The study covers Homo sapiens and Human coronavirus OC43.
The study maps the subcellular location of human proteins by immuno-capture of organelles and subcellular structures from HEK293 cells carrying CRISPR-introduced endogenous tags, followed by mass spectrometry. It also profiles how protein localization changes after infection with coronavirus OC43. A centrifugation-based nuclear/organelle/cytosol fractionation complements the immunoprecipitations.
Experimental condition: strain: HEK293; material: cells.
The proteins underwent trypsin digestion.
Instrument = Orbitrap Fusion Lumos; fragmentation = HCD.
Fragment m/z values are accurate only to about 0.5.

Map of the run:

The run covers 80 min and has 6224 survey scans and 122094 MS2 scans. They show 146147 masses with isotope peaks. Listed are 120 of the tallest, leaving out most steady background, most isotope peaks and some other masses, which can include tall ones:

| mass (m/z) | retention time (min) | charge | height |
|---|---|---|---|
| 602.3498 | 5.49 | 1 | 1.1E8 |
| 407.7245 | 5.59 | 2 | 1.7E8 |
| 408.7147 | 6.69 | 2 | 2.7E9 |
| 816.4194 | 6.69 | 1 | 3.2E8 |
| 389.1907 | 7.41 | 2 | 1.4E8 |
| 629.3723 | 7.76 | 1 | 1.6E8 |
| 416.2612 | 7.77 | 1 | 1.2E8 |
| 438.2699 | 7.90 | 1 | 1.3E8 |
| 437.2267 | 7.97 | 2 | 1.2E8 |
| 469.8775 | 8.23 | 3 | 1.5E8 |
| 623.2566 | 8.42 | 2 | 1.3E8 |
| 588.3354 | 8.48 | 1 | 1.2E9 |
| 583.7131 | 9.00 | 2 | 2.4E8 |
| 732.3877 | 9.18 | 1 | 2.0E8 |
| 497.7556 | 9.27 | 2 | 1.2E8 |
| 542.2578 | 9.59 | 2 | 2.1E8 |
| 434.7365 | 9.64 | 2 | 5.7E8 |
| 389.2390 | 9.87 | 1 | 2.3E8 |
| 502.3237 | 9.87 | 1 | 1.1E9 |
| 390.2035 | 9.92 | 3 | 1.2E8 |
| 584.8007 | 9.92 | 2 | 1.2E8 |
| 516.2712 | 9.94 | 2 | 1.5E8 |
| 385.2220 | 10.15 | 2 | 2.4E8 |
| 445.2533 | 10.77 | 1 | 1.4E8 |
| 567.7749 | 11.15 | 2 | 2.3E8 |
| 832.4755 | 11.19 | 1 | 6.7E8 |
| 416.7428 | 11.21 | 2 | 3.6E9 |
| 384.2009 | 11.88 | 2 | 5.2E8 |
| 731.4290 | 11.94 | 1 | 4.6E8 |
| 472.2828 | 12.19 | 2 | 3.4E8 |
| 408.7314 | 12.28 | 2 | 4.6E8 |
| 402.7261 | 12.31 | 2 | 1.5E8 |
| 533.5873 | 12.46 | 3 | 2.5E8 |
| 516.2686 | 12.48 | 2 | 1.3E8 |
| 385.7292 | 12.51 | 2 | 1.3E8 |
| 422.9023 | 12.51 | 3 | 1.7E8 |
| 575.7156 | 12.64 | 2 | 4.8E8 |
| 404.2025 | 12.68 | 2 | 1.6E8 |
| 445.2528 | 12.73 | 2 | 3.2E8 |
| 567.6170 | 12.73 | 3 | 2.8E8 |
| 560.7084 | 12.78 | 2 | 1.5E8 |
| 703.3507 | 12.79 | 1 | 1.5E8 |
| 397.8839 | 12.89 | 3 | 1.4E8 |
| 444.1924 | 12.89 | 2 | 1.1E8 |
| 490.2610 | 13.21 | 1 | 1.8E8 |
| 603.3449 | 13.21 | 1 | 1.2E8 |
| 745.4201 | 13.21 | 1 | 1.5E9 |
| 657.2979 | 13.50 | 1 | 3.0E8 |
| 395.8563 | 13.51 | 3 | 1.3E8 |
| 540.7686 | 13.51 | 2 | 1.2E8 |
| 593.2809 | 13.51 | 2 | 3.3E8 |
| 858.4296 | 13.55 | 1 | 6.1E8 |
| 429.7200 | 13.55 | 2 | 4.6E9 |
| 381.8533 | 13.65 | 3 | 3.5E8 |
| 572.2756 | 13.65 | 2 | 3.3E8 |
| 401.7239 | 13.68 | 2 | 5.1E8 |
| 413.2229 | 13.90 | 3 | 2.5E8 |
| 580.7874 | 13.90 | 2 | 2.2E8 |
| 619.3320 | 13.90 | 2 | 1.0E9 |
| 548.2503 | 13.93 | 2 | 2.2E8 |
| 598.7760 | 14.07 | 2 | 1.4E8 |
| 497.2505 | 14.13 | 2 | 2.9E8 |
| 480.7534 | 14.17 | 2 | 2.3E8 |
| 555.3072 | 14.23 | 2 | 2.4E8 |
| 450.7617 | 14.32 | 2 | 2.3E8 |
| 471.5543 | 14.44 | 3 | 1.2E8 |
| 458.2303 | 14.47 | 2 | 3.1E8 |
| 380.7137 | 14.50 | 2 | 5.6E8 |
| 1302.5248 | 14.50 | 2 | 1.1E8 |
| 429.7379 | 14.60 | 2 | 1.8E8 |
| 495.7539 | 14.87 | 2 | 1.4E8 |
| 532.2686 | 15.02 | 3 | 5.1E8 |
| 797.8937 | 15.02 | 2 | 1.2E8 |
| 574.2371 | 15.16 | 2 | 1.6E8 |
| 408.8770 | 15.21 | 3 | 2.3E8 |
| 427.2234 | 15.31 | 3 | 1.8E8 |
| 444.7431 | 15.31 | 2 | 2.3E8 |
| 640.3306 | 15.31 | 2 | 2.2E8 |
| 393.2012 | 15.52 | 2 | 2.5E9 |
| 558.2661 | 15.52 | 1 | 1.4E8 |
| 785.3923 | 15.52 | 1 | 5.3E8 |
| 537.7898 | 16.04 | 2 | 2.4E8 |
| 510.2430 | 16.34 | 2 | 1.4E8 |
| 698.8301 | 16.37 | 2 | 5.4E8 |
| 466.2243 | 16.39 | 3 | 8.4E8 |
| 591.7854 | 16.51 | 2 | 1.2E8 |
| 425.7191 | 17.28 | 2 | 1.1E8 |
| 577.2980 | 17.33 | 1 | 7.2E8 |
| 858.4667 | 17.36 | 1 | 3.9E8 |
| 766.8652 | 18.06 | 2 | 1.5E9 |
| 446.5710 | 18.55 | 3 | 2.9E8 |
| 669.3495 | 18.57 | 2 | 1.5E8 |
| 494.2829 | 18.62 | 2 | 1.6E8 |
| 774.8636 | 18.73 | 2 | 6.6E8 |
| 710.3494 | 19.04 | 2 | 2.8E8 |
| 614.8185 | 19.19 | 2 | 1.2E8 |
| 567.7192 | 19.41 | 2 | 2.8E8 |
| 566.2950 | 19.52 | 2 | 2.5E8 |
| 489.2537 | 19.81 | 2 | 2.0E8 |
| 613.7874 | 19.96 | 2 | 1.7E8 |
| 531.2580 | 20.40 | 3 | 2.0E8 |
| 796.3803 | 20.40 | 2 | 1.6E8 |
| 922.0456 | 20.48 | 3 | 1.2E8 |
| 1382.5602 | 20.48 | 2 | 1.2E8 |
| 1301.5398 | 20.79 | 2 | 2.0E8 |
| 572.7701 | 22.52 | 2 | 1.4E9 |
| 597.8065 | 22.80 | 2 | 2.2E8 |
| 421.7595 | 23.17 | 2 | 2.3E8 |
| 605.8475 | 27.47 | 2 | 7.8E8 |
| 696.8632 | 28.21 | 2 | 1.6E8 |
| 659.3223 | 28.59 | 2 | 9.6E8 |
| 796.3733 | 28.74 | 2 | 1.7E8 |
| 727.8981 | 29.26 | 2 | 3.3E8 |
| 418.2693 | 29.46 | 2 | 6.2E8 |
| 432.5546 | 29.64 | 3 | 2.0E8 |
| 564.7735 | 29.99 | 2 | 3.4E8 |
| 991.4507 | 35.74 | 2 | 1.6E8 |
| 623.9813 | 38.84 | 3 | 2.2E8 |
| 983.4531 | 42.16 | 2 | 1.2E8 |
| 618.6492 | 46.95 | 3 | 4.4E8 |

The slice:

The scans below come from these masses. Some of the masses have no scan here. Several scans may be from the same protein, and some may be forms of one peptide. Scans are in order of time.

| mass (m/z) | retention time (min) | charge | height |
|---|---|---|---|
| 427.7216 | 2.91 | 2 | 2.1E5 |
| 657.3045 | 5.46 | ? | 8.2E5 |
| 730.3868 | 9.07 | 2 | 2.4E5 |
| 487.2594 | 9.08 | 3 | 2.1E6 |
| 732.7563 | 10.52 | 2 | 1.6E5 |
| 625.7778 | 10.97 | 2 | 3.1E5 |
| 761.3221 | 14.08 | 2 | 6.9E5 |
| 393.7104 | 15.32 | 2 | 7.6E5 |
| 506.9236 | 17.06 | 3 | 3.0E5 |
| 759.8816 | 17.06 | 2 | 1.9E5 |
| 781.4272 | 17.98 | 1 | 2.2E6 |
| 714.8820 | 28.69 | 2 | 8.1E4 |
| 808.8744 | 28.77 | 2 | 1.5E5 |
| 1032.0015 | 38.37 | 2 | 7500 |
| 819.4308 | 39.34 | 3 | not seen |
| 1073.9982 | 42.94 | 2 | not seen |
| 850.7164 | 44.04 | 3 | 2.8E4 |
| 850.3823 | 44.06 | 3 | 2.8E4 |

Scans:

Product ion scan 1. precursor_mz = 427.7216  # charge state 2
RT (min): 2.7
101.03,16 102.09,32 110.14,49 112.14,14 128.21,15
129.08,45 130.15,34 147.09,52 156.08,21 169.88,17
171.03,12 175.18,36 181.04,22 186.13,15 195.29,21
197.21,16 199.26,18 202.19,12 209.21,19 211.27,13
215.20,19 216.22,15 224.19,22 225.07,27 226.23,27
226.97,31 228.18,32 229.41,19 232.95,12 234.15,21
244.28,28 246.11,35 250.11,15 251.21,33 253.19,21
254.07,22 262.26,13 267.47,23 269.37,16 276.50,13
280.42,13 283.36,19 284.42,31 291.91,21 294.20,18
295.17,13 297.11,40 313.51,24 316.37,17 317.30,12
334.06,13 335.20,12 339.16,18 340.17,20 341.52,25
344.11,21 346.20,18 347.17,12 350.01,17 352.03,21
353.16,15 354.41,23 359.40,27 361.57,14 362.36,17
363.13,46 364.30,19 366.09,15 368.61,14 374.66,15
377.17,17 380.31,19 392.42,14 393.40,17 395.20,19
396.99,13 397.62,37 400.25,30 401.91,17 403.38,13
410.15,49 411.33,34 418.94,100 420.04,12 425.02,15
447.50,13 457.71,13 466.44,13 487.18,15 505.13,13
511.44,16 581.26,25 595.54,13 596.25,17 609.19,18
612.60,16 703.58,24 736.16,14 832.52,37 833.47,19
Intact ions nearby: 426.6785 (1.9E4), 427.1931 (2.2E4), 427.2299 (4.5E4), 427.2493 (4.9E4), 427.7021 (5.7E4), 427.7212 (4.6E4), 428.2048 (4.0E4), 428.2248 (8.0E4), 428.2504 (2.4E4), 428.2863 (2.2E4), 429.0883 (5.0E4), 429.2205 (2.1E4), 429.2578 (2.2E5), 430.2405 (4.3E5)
Call: ENDVLHK
How sure: good, 90%
Could also be: none
From: Tyrosine-protein phosphatase non-receptor type 13 (PTPN13, Q12923)
Fragment annotation:
102.09 a1
110.14 immonium H
147.09 y1
226.23 b2-H2O
244.28 b2
284.42 y2
359.40 b3
397.62 y3
418.94 parent-H2O^2

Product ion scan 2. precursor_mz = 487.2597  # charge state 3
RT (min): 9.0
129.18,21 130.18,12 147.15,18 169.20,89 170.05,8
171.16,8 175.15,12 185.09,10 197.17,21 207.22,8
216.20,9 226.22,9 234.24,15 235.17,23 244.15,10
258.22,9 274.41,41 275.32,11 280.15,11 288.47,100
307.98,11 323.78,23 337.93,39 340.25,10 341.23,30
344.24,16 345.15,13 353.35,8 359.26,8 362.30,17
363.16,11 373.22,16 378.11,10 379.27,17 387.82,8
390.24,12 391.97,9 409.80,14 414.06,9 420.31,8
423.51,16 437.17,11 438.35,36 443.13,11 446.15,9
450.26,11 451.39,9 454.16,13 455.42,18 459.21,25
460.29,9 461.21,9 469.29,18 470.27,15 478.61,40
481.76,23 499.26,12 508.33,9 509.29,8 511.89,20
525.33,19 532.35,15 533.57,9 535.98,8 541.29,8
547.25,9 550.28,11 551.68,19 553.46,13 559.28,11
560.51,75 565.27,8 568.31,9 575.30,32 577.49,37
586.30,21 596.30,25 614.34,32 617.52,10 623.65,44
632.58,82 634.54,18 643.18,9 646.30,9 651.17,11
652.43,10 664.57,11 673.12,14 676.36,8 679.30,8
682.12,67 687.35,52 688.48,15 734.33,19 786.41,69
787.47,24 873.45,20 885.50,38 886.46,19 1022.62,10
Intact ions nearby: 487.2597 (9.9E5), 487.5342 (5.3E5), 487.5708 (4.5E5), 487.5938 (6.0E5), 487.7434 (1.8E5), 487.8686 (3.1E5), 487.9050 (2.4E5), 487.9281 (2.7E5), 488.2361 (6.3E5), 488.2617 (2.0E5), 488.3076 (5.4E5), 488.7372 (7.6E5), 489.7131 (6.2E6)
Call: PVGSPHVVTSHQSK
How sure: firm, 99%
Could also be: none
From: Ensconsin (MAP7, Q14244)
Fragment annotation:
147.15 y1
169.20 a2
197.17 b2
226.22 a3
234.24 y2
288.47 b6^2
337.93 b7^2
341.23 b4
344.24 y3-H2O or y6^2
362.30 y3
499.26 y4
511.89 y9^2
560.51 y10^2
568.31 y5-H2O
575.30 b6
586.30 y5
632.58 y12^2
682.12 y13^2
687.35 y6
688.48 y6+i
786.41 y7
787.47 y7+i
885.50 y8
886.46 y8+i
1022.62 y9

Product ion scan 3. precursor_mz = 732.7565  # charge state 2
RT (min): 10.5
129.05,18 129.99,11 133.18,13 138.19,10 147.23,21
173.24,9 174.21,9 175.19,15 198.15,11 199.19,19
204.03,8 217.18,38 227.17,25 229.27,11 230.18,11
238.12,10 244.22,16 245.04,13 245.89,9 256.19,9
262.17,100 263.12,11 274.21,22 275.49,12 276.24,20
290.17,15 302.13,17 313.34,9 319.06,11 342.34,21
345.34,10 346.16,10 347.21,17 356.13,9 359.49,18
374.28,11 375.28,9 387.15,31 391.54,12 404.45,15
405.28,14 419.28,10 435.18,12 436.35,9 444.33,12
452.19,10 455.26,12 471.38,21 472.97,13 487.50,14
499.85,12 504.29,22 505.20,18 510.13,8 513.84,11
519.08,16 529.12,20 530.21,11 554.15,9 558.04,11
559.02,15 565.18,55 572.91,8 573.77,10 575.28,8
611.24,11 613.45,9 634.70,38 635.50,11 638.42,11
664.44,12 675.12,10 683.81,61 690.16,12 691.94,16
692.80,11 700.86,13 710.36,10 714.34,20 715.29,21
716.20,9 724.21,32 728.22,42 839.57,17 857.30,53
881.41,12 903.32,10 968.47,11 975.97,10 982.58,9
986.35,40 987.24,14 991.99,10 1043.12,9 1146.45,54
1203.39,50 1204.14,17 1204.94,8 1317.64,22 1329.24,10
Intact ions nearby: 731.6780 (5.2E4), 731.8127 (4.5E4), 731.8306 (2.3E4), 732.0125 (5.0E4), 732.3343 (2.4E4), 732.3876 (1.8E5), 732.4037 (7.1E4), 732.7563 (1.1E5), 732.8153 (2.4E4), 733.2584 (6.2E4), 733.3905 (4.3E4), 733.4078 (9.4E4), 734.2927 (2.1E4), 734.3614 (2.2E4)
Call: M[+15.9949]NGC[+57.0215]EEYC[+57.0215]EEK
How sure: firm, 99%
Could also be: none
From: Tyrosine-protein phosphatase non-receptor type 13 (PTPN13, Q12923)
Fragment annotation:
129.05 y1-H2O
147.23 y1
244.22 b2-H2O
262.17 b2
276.24 y2
302.13 b3-NH3
319.06 b3
387.15 y3-H2O
565.18 y4
573.77 y8^2
728.22 y5
857.30 y6
986.35 y7
987.24 y7+i
1146.45 y8
1203.39 y9
1317.64 y10

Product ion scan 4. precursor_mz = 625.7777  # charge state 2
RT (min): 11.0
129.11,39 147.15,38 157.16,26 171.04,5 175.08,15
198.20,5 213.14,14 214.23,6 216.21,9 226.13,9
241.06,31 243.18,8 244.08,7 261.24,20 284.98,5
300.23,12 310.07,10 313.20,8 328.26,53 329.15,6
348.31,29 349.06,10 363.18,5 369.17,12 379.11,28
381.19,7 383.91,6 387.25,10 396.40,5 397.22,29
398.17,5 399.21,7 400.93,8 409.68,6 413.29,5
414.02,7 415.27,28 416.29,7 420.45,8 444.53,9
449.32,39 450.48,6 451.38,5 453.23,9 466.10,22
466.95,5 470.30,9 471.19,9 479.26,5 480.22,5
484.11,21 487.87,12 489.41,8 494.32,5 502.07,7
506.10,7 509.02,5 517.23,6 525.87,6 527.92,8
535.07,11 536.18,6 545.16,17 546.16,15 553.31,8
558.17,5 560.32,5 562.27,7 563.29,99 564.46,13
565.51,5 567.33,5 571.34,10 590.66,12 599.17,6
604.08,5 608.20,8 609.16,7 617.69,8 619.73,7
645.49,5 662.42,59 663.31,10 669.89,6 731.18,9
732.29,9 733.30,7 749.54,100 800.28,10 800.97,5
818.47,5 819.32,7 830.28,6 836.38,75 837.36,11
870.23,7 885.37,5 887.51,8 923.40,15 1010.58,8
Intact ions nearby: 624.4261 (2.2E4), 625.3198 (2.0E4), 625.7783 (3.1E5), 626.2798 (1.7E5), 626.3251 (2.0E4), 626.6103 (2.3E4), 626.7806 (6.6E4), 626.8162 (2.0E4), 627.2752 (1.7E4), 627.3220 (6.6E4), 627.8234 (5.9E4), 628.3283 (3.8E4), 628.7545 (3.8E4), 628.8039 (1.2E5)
Call: [-17.0265]-QESSSSVNTSNK
How sure: firm, 99%
Could also be: none
From: Tyrosine-protein phosphatase non-receptor type 13 (PTPN13, Q12923)
Fragment annotation:
129.11 y1-H2O
147.15 y1
213.14 a2
241.06 b2
243.18 y2-H2O
261.24 y2
300.23 a3
310.07 b3-H2O
328.26 b3
348.31 y3
387.25 a4
397.22 b4-H2O
415.27 b4
416.29 b4+i
449.32 y4
450.48 y4+i
484.11 b5-H2O
563.29 y5
564.46 y5+i
571.34 b6-H2O
645.49 y6-NH3
662.42 y6
663.31 y6+i
749.54 y7
818.47 y8-H2O
836.38 y8
837.36 y8+i
885.37 b9-H2O
923.40 y9
1010.58 y10

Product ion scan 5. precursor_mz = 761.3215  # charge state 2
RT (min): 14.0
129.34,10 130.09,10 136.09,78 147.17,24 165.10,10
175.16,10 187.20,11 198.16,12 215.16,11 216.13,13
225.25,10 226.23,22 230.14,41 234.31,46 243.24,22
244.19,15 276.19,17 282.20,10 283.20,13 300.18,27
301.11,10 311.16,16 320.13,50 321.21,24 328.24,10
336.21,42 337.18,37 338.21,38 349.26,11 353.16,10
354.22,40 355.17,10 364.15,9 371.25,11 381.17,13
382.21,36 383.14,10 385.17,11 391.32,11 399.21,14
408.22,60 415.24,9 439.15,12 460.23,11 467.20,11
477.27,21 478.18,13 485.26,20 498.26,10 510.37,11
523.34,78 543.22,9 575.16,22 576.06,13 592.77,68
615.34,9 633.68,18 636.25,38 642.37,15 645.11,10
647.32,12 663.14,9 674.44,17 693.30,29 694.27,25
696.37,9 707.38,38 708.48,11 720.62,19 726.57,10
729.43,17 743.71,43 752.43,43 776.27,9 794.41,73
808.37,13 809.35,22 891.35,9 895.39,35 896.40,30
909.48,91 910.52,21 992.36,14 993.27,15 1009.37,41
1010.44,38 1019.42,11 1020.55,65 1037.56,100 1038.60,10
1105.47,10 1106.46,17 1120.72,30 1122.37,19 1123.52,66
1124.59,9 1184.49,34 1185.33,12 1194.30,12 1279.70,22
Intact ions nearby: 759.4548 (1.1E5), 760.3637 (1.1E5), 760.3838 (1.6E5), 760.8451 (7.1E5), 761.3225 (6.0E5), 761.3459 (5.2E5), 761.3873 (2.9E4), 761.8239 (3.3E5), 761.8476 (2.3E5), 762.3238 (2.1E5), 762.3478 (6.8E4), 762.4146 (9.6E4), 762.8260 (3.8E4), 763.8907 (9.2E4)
Call: SSYM[+15.9949]QDSAIDSSSK
How sure: firm, 99%
Could also be: none
From: Tyrosine-protein phosphatase non-receptor type 13 (PTPN13, Q12923)
Fragment annotation:
136.09 immonium Y
147.17 y1
175.16 b2
216.13 y2-H2O
234.31 y2
320.13 b3-H2O
321.21 y3
338.21 b3
354.22 y7^2
408.22 y4
467.20 b4-H2O
485.26 b4
523.34 y5
592.77 y11^2
636.25 y6
674.44 y12^2
707.38 y7
708.48 y7+i
752.43 parent-H2O^2
794.41 y8
909.48 y9
910.52 y9+i
1037.56 y10
1038.60 y10+i
1184.49 y11
1185.33 y11+i

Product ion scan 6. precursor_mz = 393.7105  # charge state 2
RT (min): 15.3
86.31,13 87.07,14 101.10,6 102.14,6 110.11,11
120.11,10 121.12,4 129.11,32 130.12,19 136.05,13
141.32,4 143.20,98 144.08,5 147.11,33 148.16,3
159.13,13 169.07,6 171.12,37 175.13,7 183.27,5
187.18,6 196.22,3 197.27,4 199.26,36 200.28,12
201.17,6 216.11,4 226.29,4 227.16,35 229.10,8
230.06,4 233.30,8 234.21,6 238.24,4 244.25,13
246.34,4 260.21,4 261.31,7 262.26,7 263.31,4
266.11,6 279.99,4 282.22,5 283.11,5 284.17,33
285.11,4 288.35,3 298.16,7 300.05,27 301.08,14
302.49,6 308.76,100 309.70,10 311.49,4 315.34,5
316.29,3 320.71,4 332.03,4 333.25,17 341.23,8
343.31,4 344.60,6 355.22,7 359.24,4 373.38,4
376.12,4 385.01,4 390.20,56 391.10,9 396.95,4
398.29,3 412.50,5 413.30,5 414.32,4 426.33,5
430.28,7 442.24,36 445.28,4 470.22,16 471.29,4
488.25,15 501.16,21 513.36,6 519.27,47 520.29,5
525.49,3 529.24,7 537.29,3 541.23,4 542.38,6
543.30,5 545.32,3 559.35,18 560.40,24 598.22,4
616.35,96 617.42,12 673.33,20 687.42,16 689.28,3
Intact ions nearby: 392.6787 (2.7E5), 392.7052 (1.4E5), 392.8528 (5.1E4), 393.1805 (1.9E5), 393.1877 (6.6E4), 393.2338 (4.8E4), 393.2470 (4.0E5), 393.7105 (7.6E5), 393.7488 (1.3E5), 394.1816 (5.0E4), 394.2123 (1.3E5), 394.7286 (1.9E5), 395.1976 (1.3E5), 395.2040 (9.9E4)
Call: VAPEGWK
How sure: firm, 99%
Could also be: none
From: Tyrosine-protein phosphatase non-receptor type 13 (PTPN13, Q12923)
Fragment annotation:
129.11 y1-H2O
143.20 a2
147.11 y1
159.13 immonium W
171.12 b2
308.76 y5^2
333.25 y2
390.20 y3
391.10 y3+i
519.27 y4
520.29 y4+i
616.35 y5
617.42 y5+i
687.42 y6

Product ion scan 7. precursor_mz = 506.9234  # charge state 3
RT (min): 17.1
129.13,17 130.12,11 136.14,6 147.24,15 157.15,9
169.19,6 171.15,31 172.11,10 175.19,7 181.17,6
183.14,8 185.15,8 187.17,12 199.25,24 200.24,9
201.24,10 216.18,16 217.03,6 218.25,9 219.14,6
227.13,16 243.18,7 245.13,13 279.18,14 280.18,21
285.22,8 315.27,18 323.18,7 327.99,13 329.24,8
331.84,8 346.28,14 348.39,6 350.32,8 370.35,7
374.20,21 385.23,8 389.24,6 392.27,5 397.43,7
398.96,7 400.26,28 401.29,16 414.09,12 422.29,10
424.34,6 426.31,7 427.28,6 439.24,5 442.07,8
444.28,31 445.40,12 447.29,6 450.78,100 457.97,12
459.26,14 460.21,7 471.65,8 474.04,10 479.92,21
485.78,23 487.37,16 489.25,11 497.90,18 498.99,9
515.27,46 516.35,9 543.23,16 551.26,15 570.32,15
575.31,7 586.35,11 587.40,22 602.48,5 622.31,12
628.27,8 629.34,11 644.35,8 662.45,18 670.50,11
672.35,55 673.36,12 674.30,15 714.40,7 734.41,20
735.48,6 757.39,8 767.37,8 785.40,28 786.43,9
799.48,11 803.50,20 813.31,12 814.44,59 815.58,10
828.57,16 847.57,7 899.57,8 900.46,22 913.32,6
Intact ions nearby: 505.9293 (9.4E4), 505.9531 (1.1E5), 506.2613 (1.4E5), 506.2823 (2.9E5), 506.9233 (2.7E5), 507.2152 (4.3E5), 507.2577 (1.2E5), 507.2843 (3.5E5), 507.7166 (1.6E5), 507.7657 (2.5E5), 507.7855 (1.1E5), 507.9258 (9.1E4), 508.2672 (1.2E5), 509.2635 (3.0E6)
Call: RQEEELM[+15.9949]QLQAK
How sure: firm, 99%
Could also be: none
From: Tyrosine-protein phosphatase non-receptor type 13 (PTPN13, Q12923)
Fragment annotation:
129.13 a1 or y1-H2O
147.24 y1
218.25 y2
285.22 b2
346.28 y3
424.34 y7^2
459.26 y4
489.25 y8^2
515.27 a4
543.23 b4
570.32 y5-NH3
587.40 y5
644.35 a5
672.35 b5
673.36 b5+i
734.41 y6
735.48 y6+i
767.37 b6-H2O
785.40 b6
786.43 b6+i
847.57 y7

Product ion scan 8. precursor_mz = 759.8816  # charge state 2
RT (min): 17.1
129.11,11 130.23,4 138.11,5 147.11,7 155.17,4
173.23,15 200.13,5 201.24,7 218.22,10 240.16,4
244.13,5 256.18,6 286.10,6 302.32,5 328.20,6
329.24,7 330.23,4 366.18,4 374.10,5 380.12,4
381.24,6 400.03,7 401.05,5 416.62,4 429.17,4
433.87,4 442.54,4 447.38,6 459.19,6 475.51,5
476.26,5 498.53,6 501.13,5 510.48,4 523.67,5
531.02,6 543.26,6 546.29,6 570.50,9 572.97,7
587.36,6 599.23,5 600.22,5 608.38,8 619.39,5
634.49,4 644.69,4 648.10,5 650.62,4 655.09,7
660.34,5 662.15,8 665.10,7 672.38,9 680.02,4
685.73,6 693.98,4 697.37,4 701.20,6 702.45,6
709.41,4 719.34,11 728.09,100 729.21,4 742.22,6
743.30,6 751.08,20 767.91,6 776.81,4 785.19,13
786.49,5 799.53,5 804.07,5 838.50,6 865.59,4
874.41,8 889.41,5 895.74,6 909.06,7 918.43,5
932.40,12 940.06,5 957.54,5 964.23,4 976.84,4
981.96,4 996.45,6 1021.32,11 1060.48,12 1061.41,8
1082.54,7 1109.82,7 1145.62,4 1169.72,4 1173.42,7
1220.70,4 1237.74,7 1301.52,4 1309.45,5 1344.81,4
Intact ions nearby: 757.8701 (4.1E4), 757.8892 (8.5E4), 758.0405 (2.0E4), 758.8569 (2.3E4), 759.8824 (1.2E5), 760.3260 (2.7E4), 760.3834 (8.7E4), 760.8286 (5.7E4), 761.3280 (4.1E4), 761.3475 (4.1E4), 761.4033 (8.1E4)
The same neutral mass as scan 7, in a different charge state and at about the same time. Recurring here: scan 7's b4, b5, b6, y1, y2, y4 and y5.
Call: RQEEELM[+15.9949]QLQAK
How sure: firm, 99%
Could also be: none
From: Tyrosine-protein phosphatase non-receptor type 13 (PTPN13, Q12923)
Fragment annotation:
129.11 a1 or y1-H2O
147.11 y1
200.13 y2-H2O
218.22 y2
328.20 y3-H2O
329.24 y3-NH3
459.19 y4
543.26 b4
570.50 y5-NH3
587.36 y5
672.38 b5
751.08 parent-H2O^2
785.19 b6
932.40 b7
1060.48 b8
1061.41 b8+i
1173.42 b9
1301.52 b10

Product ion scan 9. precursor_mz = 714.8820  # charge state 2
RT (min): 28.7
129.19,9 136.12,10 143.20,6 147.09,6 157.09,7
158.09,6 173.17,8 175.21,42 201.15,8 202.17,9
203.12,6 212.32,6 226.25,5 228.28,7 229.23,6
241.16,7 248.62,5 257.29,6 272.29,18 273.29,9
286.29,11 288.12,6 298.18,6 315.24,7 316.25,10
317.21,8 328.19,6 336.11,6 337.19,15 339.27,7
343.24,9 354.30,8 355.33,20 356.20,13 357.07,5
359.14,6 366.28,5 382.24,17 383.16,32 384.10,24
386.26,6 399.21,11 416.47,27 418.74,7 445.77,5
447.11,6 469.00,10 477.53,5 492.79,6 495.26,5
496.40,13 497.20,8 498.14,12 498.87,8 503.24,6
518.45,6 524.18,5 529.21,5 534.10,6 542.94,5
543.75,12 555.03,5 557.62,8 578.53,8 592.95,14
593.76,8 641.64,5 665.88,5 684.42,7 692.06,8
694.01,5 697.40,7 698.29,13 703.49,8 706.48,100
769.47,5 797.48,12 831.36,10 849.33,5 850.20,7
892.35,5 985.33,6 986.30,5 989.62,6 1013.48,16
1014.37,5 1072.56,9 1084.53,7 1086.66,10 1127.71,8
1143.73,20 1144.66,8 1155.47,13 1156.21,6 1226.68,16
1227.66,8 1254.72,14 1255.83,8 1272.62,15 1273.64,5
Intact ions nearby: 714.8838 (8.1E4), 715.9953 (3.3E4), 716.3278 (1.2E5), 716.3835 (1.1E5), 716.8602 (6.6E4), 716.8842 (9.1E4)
Call: REGPPFISEAAVR
How sure: firm, 99%
Could also be: none
From: ER membrane protein complex subunit 6 (EMC6, Q9BV81)
Fragment annotation:
129.19 a1
157.09 y1-H2O
175.21 y1
257.29 y2-NH3
286.29 b2
315.24 a3
328.19 y3-NH3
343.24 b3
399.21 y4-NH3 or b7^2
416.47 y4
578.53 b11^2
684.42 b6
769.47 a7
797.48 b7
989.62 y9
1013.48 b9
1014.37 b9+i
1084.53 b10
1086.66 y10
1143.73 y11
1144.66 y11+i
1155.47 b11
1226.68 a12
1254.72 b12
1255.83 b12+i
1272.62 y12
1273.64 y12+i

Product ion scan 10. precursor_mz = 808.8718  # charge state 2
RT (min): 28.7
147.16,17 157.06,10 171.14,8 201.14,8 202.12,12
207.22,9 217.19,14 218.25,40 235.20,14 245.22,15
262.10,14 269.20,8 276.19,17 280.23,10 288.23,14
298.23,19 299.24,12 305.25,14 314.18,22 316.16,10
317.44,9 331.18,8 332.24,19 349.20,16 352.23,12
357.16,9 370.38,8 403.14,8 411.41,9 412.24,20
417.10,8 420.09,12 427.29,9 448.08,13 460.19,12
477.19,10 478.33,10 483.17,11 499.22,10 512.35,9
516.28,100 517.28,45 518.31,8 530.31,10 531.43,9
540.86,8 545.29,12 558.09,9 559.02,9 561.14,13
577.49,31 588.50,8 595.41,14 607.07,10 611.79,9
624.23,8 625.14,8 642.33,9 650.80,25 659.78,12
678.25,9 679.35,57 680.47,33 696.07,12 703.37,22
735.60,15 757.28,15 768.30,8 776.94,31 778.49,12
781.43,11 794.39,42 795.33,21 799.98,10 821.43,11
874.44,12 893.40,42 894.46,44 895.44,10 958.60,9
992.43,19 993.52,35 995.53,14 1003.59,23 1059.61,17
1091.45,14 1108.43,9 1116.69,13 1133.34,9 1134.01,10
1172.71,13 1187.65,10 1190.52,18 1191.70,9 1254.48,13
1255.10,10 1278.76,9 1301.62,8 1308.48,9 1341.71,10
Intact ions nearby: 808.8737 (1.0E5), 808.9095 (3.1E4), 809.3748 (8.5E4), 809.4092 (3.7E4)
Call: AGFSGGM[+15.9949]VVDYPN[+0.9840]SAK
How sure: tentative, 50%
Could also be: AGFSGGM[+15.9949]VVDYPNSAK selected as M+1 (tentative, 40%)
Deamidation and a 13C precursor both add about 1 Da.
From: 18S rRNA (guanine-N(7))-methyltransferase (BUD23, O43709)
Fragment annotation for the leading candidate:
147.16 y1
201.14 y2-NH3
218.25 y2
276.19 b3
288.23 y3-NH3
305.25 y3
420.09 b5 or y4
477.19 b6
624.23 b7
799.98 parent-H2O^2
894.46 y8
895.44 y8+i
993.52 y9
1254.48 y12
1341.71 y13

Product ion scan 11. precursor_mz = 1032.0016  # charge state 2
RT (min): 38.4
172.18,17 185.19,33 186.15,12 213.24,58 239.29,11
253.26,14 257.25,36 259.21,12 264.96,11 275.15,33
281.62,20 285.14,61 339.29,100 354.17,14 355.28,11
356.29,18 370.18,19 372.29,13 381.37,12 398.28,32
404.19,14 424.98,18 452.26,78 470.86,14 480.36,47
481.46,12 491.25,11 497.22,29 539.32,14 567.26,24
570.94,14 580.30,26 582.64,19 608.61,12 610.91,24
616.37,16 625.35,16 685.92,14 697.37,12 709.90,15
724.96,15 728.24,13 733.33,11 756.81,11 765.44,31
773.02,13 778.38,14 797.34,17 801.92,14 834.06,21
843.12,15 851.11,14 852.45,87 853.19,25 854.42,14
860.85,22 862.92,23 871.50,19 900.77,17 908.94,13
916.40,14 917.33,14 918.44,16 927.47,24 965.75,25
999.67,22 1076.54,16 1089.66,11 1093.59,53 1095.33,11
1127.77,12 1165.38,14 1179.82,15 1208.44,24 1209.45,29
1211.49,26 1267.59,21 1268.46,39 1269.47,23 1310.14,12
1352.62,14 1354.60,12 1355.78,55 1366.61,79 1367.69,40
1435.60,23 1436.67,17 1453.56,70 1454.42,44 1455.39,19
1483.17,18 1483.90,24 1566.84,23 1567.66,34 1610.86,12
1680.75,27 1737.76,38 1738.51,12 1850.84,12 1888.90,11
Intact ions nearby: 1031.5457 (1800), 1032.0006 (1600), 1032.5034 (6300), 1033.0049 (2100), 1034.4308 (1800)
Call: LVLGNLSGTDQLSC[+57.0215]NSEQK
How sure: firm, 99%
Could also be: none
From: Tyrosine-protein phosphatase non-receptor type 13 (PTPN13, Q12923)
Fragment annotation:
185.19 a2
213.24 b2
257.25 y2-H2O
275.15 y2
404.19 y3
480.36 b5-NH3
481.46 b5-NH3+i
491.25 y4
497.22 b5
697.37 b7
765.44 y6
852.45 y7
1076.54 y9-NH3
1093.59 y9
1208.44 y10
1211.49 b12
1366.61 y12
1367.69 y12+i
1435.60 y13-H2O
1436.67 y13-H2O+i
1453.56 y13
1454.42 y13+i
1566.84 y14
1680.75 y15
1737.76 y16
1850.84 y17

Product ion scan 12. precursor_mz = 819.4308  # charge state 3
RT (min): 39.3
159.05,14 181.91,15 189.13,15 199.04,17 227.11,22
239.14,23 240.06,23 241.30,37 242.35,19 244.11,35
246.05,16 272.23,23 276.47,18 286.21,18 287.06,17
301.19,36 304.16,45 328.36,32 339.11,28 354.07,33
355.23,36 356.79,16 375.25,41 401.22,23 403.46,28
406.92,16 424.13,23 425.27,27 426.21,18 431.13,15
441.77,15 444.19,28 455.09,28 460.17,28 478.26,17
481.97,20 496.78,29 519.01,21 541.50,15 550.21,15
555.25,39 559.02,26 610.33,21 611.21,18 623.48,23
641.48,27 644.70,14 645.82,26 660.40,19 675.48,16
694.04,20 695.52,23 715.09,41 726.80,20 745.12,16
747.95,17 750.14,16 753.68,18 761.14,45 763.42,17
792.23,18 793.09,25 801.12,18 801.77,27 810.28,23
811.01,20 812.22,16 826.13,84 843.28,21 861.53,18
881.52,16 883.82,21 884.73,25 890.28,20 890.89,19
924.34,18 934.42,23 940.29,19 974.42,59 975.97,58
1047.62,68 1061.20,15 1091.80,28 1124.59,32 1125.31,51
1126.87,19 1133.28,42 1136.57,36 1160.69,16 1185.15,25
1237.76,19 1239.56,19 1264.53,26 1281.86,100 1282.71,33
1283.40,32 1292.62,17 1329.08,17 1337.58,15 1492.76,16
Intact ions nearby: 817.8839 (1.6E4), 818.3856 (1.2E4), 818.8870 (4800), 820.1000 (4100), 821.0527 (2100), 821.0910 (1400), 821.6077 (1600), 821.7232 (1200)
Call: SSTSDVLDIQKPPLSHQTFLNK selected as M+1
How sure: tentative, 60%
Could also be: SSTSDVLDIQKPPLSHQTFLN[+0.9840]K (speculative, 15%)
From: Tyrosine-protein phosphatase non-receptor type 13 (PTPN13, Q12923), if the peptide is right
Fragment annotation for the leading candidate:
460.17 b5-H2O
478.26 b5
641.48 y11^2
826.13 y14^2
883.82 y15^2
940.29 y16^2
974.42 y8
1281.86 y11
1282.71 y11+i

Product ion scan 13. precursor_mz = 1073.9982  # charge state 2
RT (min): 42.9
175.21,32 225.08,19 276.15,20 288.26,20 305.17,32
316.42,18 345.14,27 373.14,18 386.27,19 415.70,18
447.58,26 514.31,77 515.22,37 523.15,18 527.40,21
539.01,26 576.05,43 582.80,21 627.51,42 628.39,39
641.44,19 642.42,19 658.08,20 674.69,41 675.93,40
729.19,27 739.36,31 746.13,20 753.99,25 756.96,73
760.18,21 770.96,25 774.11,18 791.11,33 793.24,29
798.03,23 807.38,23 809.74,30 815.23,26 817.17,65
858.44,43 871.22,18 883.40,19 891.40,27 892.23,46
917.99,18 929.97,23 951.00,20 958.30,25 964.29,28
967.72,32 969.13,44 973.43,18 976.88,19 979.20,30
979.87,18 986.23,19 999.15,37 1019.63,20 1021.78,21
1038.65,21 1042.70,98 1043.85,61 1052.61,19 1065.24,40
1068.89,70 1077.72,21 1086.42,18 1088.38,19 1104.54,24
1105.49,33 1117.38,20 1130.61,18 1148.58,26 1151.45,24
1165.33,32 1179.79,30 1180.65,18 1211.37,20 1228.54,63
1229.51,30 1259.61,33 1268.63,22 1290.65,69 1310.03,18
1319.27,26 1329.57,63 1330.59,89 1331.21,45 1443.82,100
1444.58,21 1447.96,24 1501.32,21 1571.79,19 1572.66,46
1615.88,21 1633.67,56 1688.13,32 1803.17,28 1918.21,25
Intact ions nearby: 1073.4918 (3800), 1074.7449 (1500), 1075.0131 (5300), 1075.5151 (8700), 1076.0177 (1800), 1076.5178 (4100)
Call: KTDDDEITWGNDELPIER selected as M+1
How sure: fair, 70%
Could also be: KTDDDEITWGN[+0.9840]DELPIER (speculative, 10%)
Deamidation and a 13C precursor both add about 1 Da.
From: Tyrosine-protein phosphatase non-receptor type 13 (PTPN13, Q12923), if the peptide is right
Fragment annotation for the leading candidate:
175.21 y1
345.14 b3
514.31 y4
627.51 y5
817.17 b7 or b14^2
871.22 y7
1042.70 y9
1043.85 y9+i
1086.42 b9-H2O
1104.54 b9
1228.54 y10
1229.51 y10+i
1329.57 y11
1571.79 y13

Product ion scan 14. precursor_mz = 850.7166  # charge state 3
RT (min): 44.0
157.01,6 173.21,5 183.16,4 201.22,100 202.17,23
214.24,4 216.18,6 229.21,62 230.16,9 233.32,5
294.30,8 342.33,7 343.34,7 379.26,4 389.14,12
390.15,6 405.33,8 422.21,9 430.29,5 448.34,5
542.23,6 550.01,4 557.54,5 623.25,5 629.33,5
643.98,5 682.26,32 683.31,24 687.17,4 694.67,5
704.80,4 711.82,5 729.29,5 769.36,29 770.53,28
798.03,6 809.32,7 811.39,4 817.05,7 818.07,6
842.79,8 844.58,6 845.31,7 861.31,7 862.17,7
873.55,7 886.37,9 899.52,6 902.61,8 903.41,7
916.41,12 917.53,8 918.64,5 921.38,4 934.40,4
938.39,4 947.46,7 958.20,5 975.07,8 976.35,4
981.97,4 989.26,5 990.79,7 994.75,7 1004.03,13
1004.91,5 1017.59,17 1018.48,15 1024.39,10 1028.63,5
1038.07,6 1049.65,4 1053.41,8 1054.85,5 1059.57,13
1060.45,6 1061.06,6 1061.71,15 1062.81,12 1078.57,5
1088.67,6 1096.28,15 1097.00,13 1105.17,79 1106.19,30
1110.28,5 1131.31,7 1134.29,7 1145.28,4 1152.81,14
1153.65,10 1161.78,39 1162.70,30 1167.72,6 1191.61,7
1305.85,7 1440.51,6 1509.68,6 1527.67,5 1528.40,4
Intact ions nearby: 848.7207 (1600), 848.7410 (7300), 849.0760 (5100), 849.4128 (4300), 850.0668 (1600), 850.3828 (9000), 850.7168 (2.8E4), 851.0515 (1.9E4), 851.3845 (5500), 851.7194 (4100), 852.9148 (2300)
Call: DILSDN[+0.9840]SGREDSENTFSPYQFK
How sure: tentative, 45%
Could also be: DILSDNSGREDSEN[+0.9840]TFSPYQFK (speculative, 30%); DILSDNSGREDSENTFSPYQ[+0.9840]FK (speculative, 5%)
Localization is not certain.
From: Tyrosine-protein phosphatase non-receptor type 13 (PTPN13, Q12923)
Fragment annotation for the leading candidate:
201.22 a2
229.21 b2
294.30 y2
342.33 b3
405.33 y3-NH3
422.21 y3
682.26 y5
729.29 b7-NH3
769.36 y6
916.41 y7
917.53 y7+i
1004.03 y17^2
1017.59 y8
1061.71 y18^2
1096.28 y19-H2O^2 or y19-NH3^2
1105.17 y19^2
1152.81 y20-H2O^2 or y20-NH3^2
1161.78 y20^2

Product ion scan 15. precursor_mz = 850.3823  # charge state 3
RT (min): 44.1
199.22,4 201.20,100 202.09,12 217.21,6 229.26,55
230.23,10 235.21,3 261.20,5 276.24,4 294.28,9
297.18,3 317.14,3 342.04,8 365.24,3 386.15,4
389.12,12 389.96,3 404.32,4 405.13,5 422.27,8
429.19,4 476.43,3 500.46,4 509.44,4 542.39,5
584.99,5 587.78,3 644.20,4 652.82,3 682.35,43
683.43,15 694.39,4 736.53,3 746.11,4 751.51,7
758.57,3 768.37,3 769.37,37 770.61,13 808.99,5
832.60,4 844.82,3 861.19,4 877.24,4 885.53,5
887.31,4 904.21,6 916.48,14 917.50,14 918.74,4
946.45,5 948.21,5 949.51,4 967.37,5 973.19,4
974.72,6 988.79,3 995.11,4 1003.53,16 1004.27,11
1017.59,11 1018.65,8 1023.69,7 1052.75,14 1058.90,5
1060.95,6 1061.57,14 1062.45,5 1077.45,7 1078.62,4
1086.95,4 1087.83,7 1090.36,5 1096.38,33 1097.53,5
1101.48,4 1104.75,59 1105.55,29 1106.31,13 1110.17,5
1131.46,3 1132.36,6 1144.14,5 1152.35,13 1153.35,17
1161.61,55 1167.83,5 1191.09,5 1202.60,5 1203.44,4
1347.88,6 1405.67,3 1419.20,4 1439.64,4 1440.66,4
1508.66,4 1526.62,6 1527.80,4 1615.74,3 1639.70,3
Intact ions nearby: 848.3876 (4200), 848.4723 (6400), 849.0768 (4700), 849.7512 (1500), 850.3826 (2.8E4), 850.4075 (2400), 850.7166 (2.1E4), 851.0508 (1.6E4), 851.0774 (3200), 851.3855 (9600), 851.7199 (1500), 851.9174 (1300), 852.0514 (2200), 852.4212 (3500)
Call: DILSDNSGREDSENTFSPYQFK
How sure: firm, 99%
Could also be: none
From: Tyrosine-protein phosphatase non-receptor type 13 (PTPN13, Q12923)
Fragment annotation:
201.20 a2
229.26 b2
276.24 y2-H2O
294.28 y2
342.04 b3 or y5^2
422.27 y3
429.19 b4
682.35 y5
683.43 y5+i
769.37 y6
916.48 y7
946.45 y16^2
1003.53 y17^2
1017.59 y8
1018.65 y8+i
1060.95 y18^2
1104.75 y19^2
1131.46 y9
1152.35 y20-H2O^2 or y20-NH3^2
1202.60 b11
1203.44 b11+i
1615.74 b15-H2O

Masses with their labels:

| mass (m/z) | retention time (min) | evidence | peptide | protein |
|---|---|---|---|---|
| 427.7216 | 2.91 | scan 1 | ENDVLHK | PTPN13 |
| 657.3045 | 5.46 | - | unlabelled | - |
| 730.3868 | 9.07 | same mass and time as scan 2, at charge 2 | PVGSPHVVTSHQSK | MAP7 |
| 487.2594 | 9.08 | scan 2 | PVGSPHVVTSHQSK | MAP7 |
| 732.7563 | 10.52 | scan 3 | M[+15.9949]NGC[+57.0215]EEYC[+57.0215]EEK | PTPN13 |
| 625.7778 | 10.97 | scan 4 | [-17.0265]-QESSSSVNTSNK | PTPN13 |
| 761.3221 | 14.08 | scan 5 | SSYM[+15.9949]QDSAIDSSSK | PTPN13 |
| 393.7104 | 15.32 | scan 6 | VAPEGWK | PTPN13 |
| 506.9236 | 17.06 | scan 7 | RQEEELM[+15.9949]QLQAK | PTPN13 |
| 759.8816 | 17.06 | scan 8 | RQEEELM[+15.9949]QLQAK | PTPN13 |
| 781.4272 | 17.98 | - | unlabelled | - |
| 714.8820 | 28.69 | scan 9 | REGPPFISEAAVR | EMC6 |
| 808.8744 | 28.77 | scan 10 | AGFSGGM[+15.9949]VVDYPN[+0.9840]SAK (uncertain) | BUD23 |
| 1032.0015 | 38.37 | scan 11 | LVLGNLSGTDQLSC[+57.0215]NSEQK | PTPN13 |
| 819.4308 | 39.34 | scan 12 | SSTSDVLDIQKPPLSHQTFLNK selected as M+1 (uncertain) | PTPN13, if the peptide is right |
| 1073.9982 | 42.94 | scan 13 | KTDDDEITWGNDELPIER selected as M+1 (uncertain) | PTPN13, if the peptide is right |
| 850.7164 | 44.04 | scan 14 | DILSDN[+0.9840]SGREDSENTFSPYQFK (site uncertain) | PTPN13 |
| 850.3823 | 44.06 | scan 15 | DILSDNSGREDSENTFSPYQFK | PTPN13 |

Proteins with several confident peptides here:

- Scans 1, 3, 4, 5, 6, 7, 8, 11, 14 and 15: 8 peptides of Tyrosine-protein phosphatase non-receptor type 13 (PTPN13, Q12923). These scans cover residues 175-193, 257-278, 482-493, 635-641, 1073-1079, 1203-1216, 1339-1350 and 2119-2129 of its 2485 residues. Scans 12 and 13 may belong here too.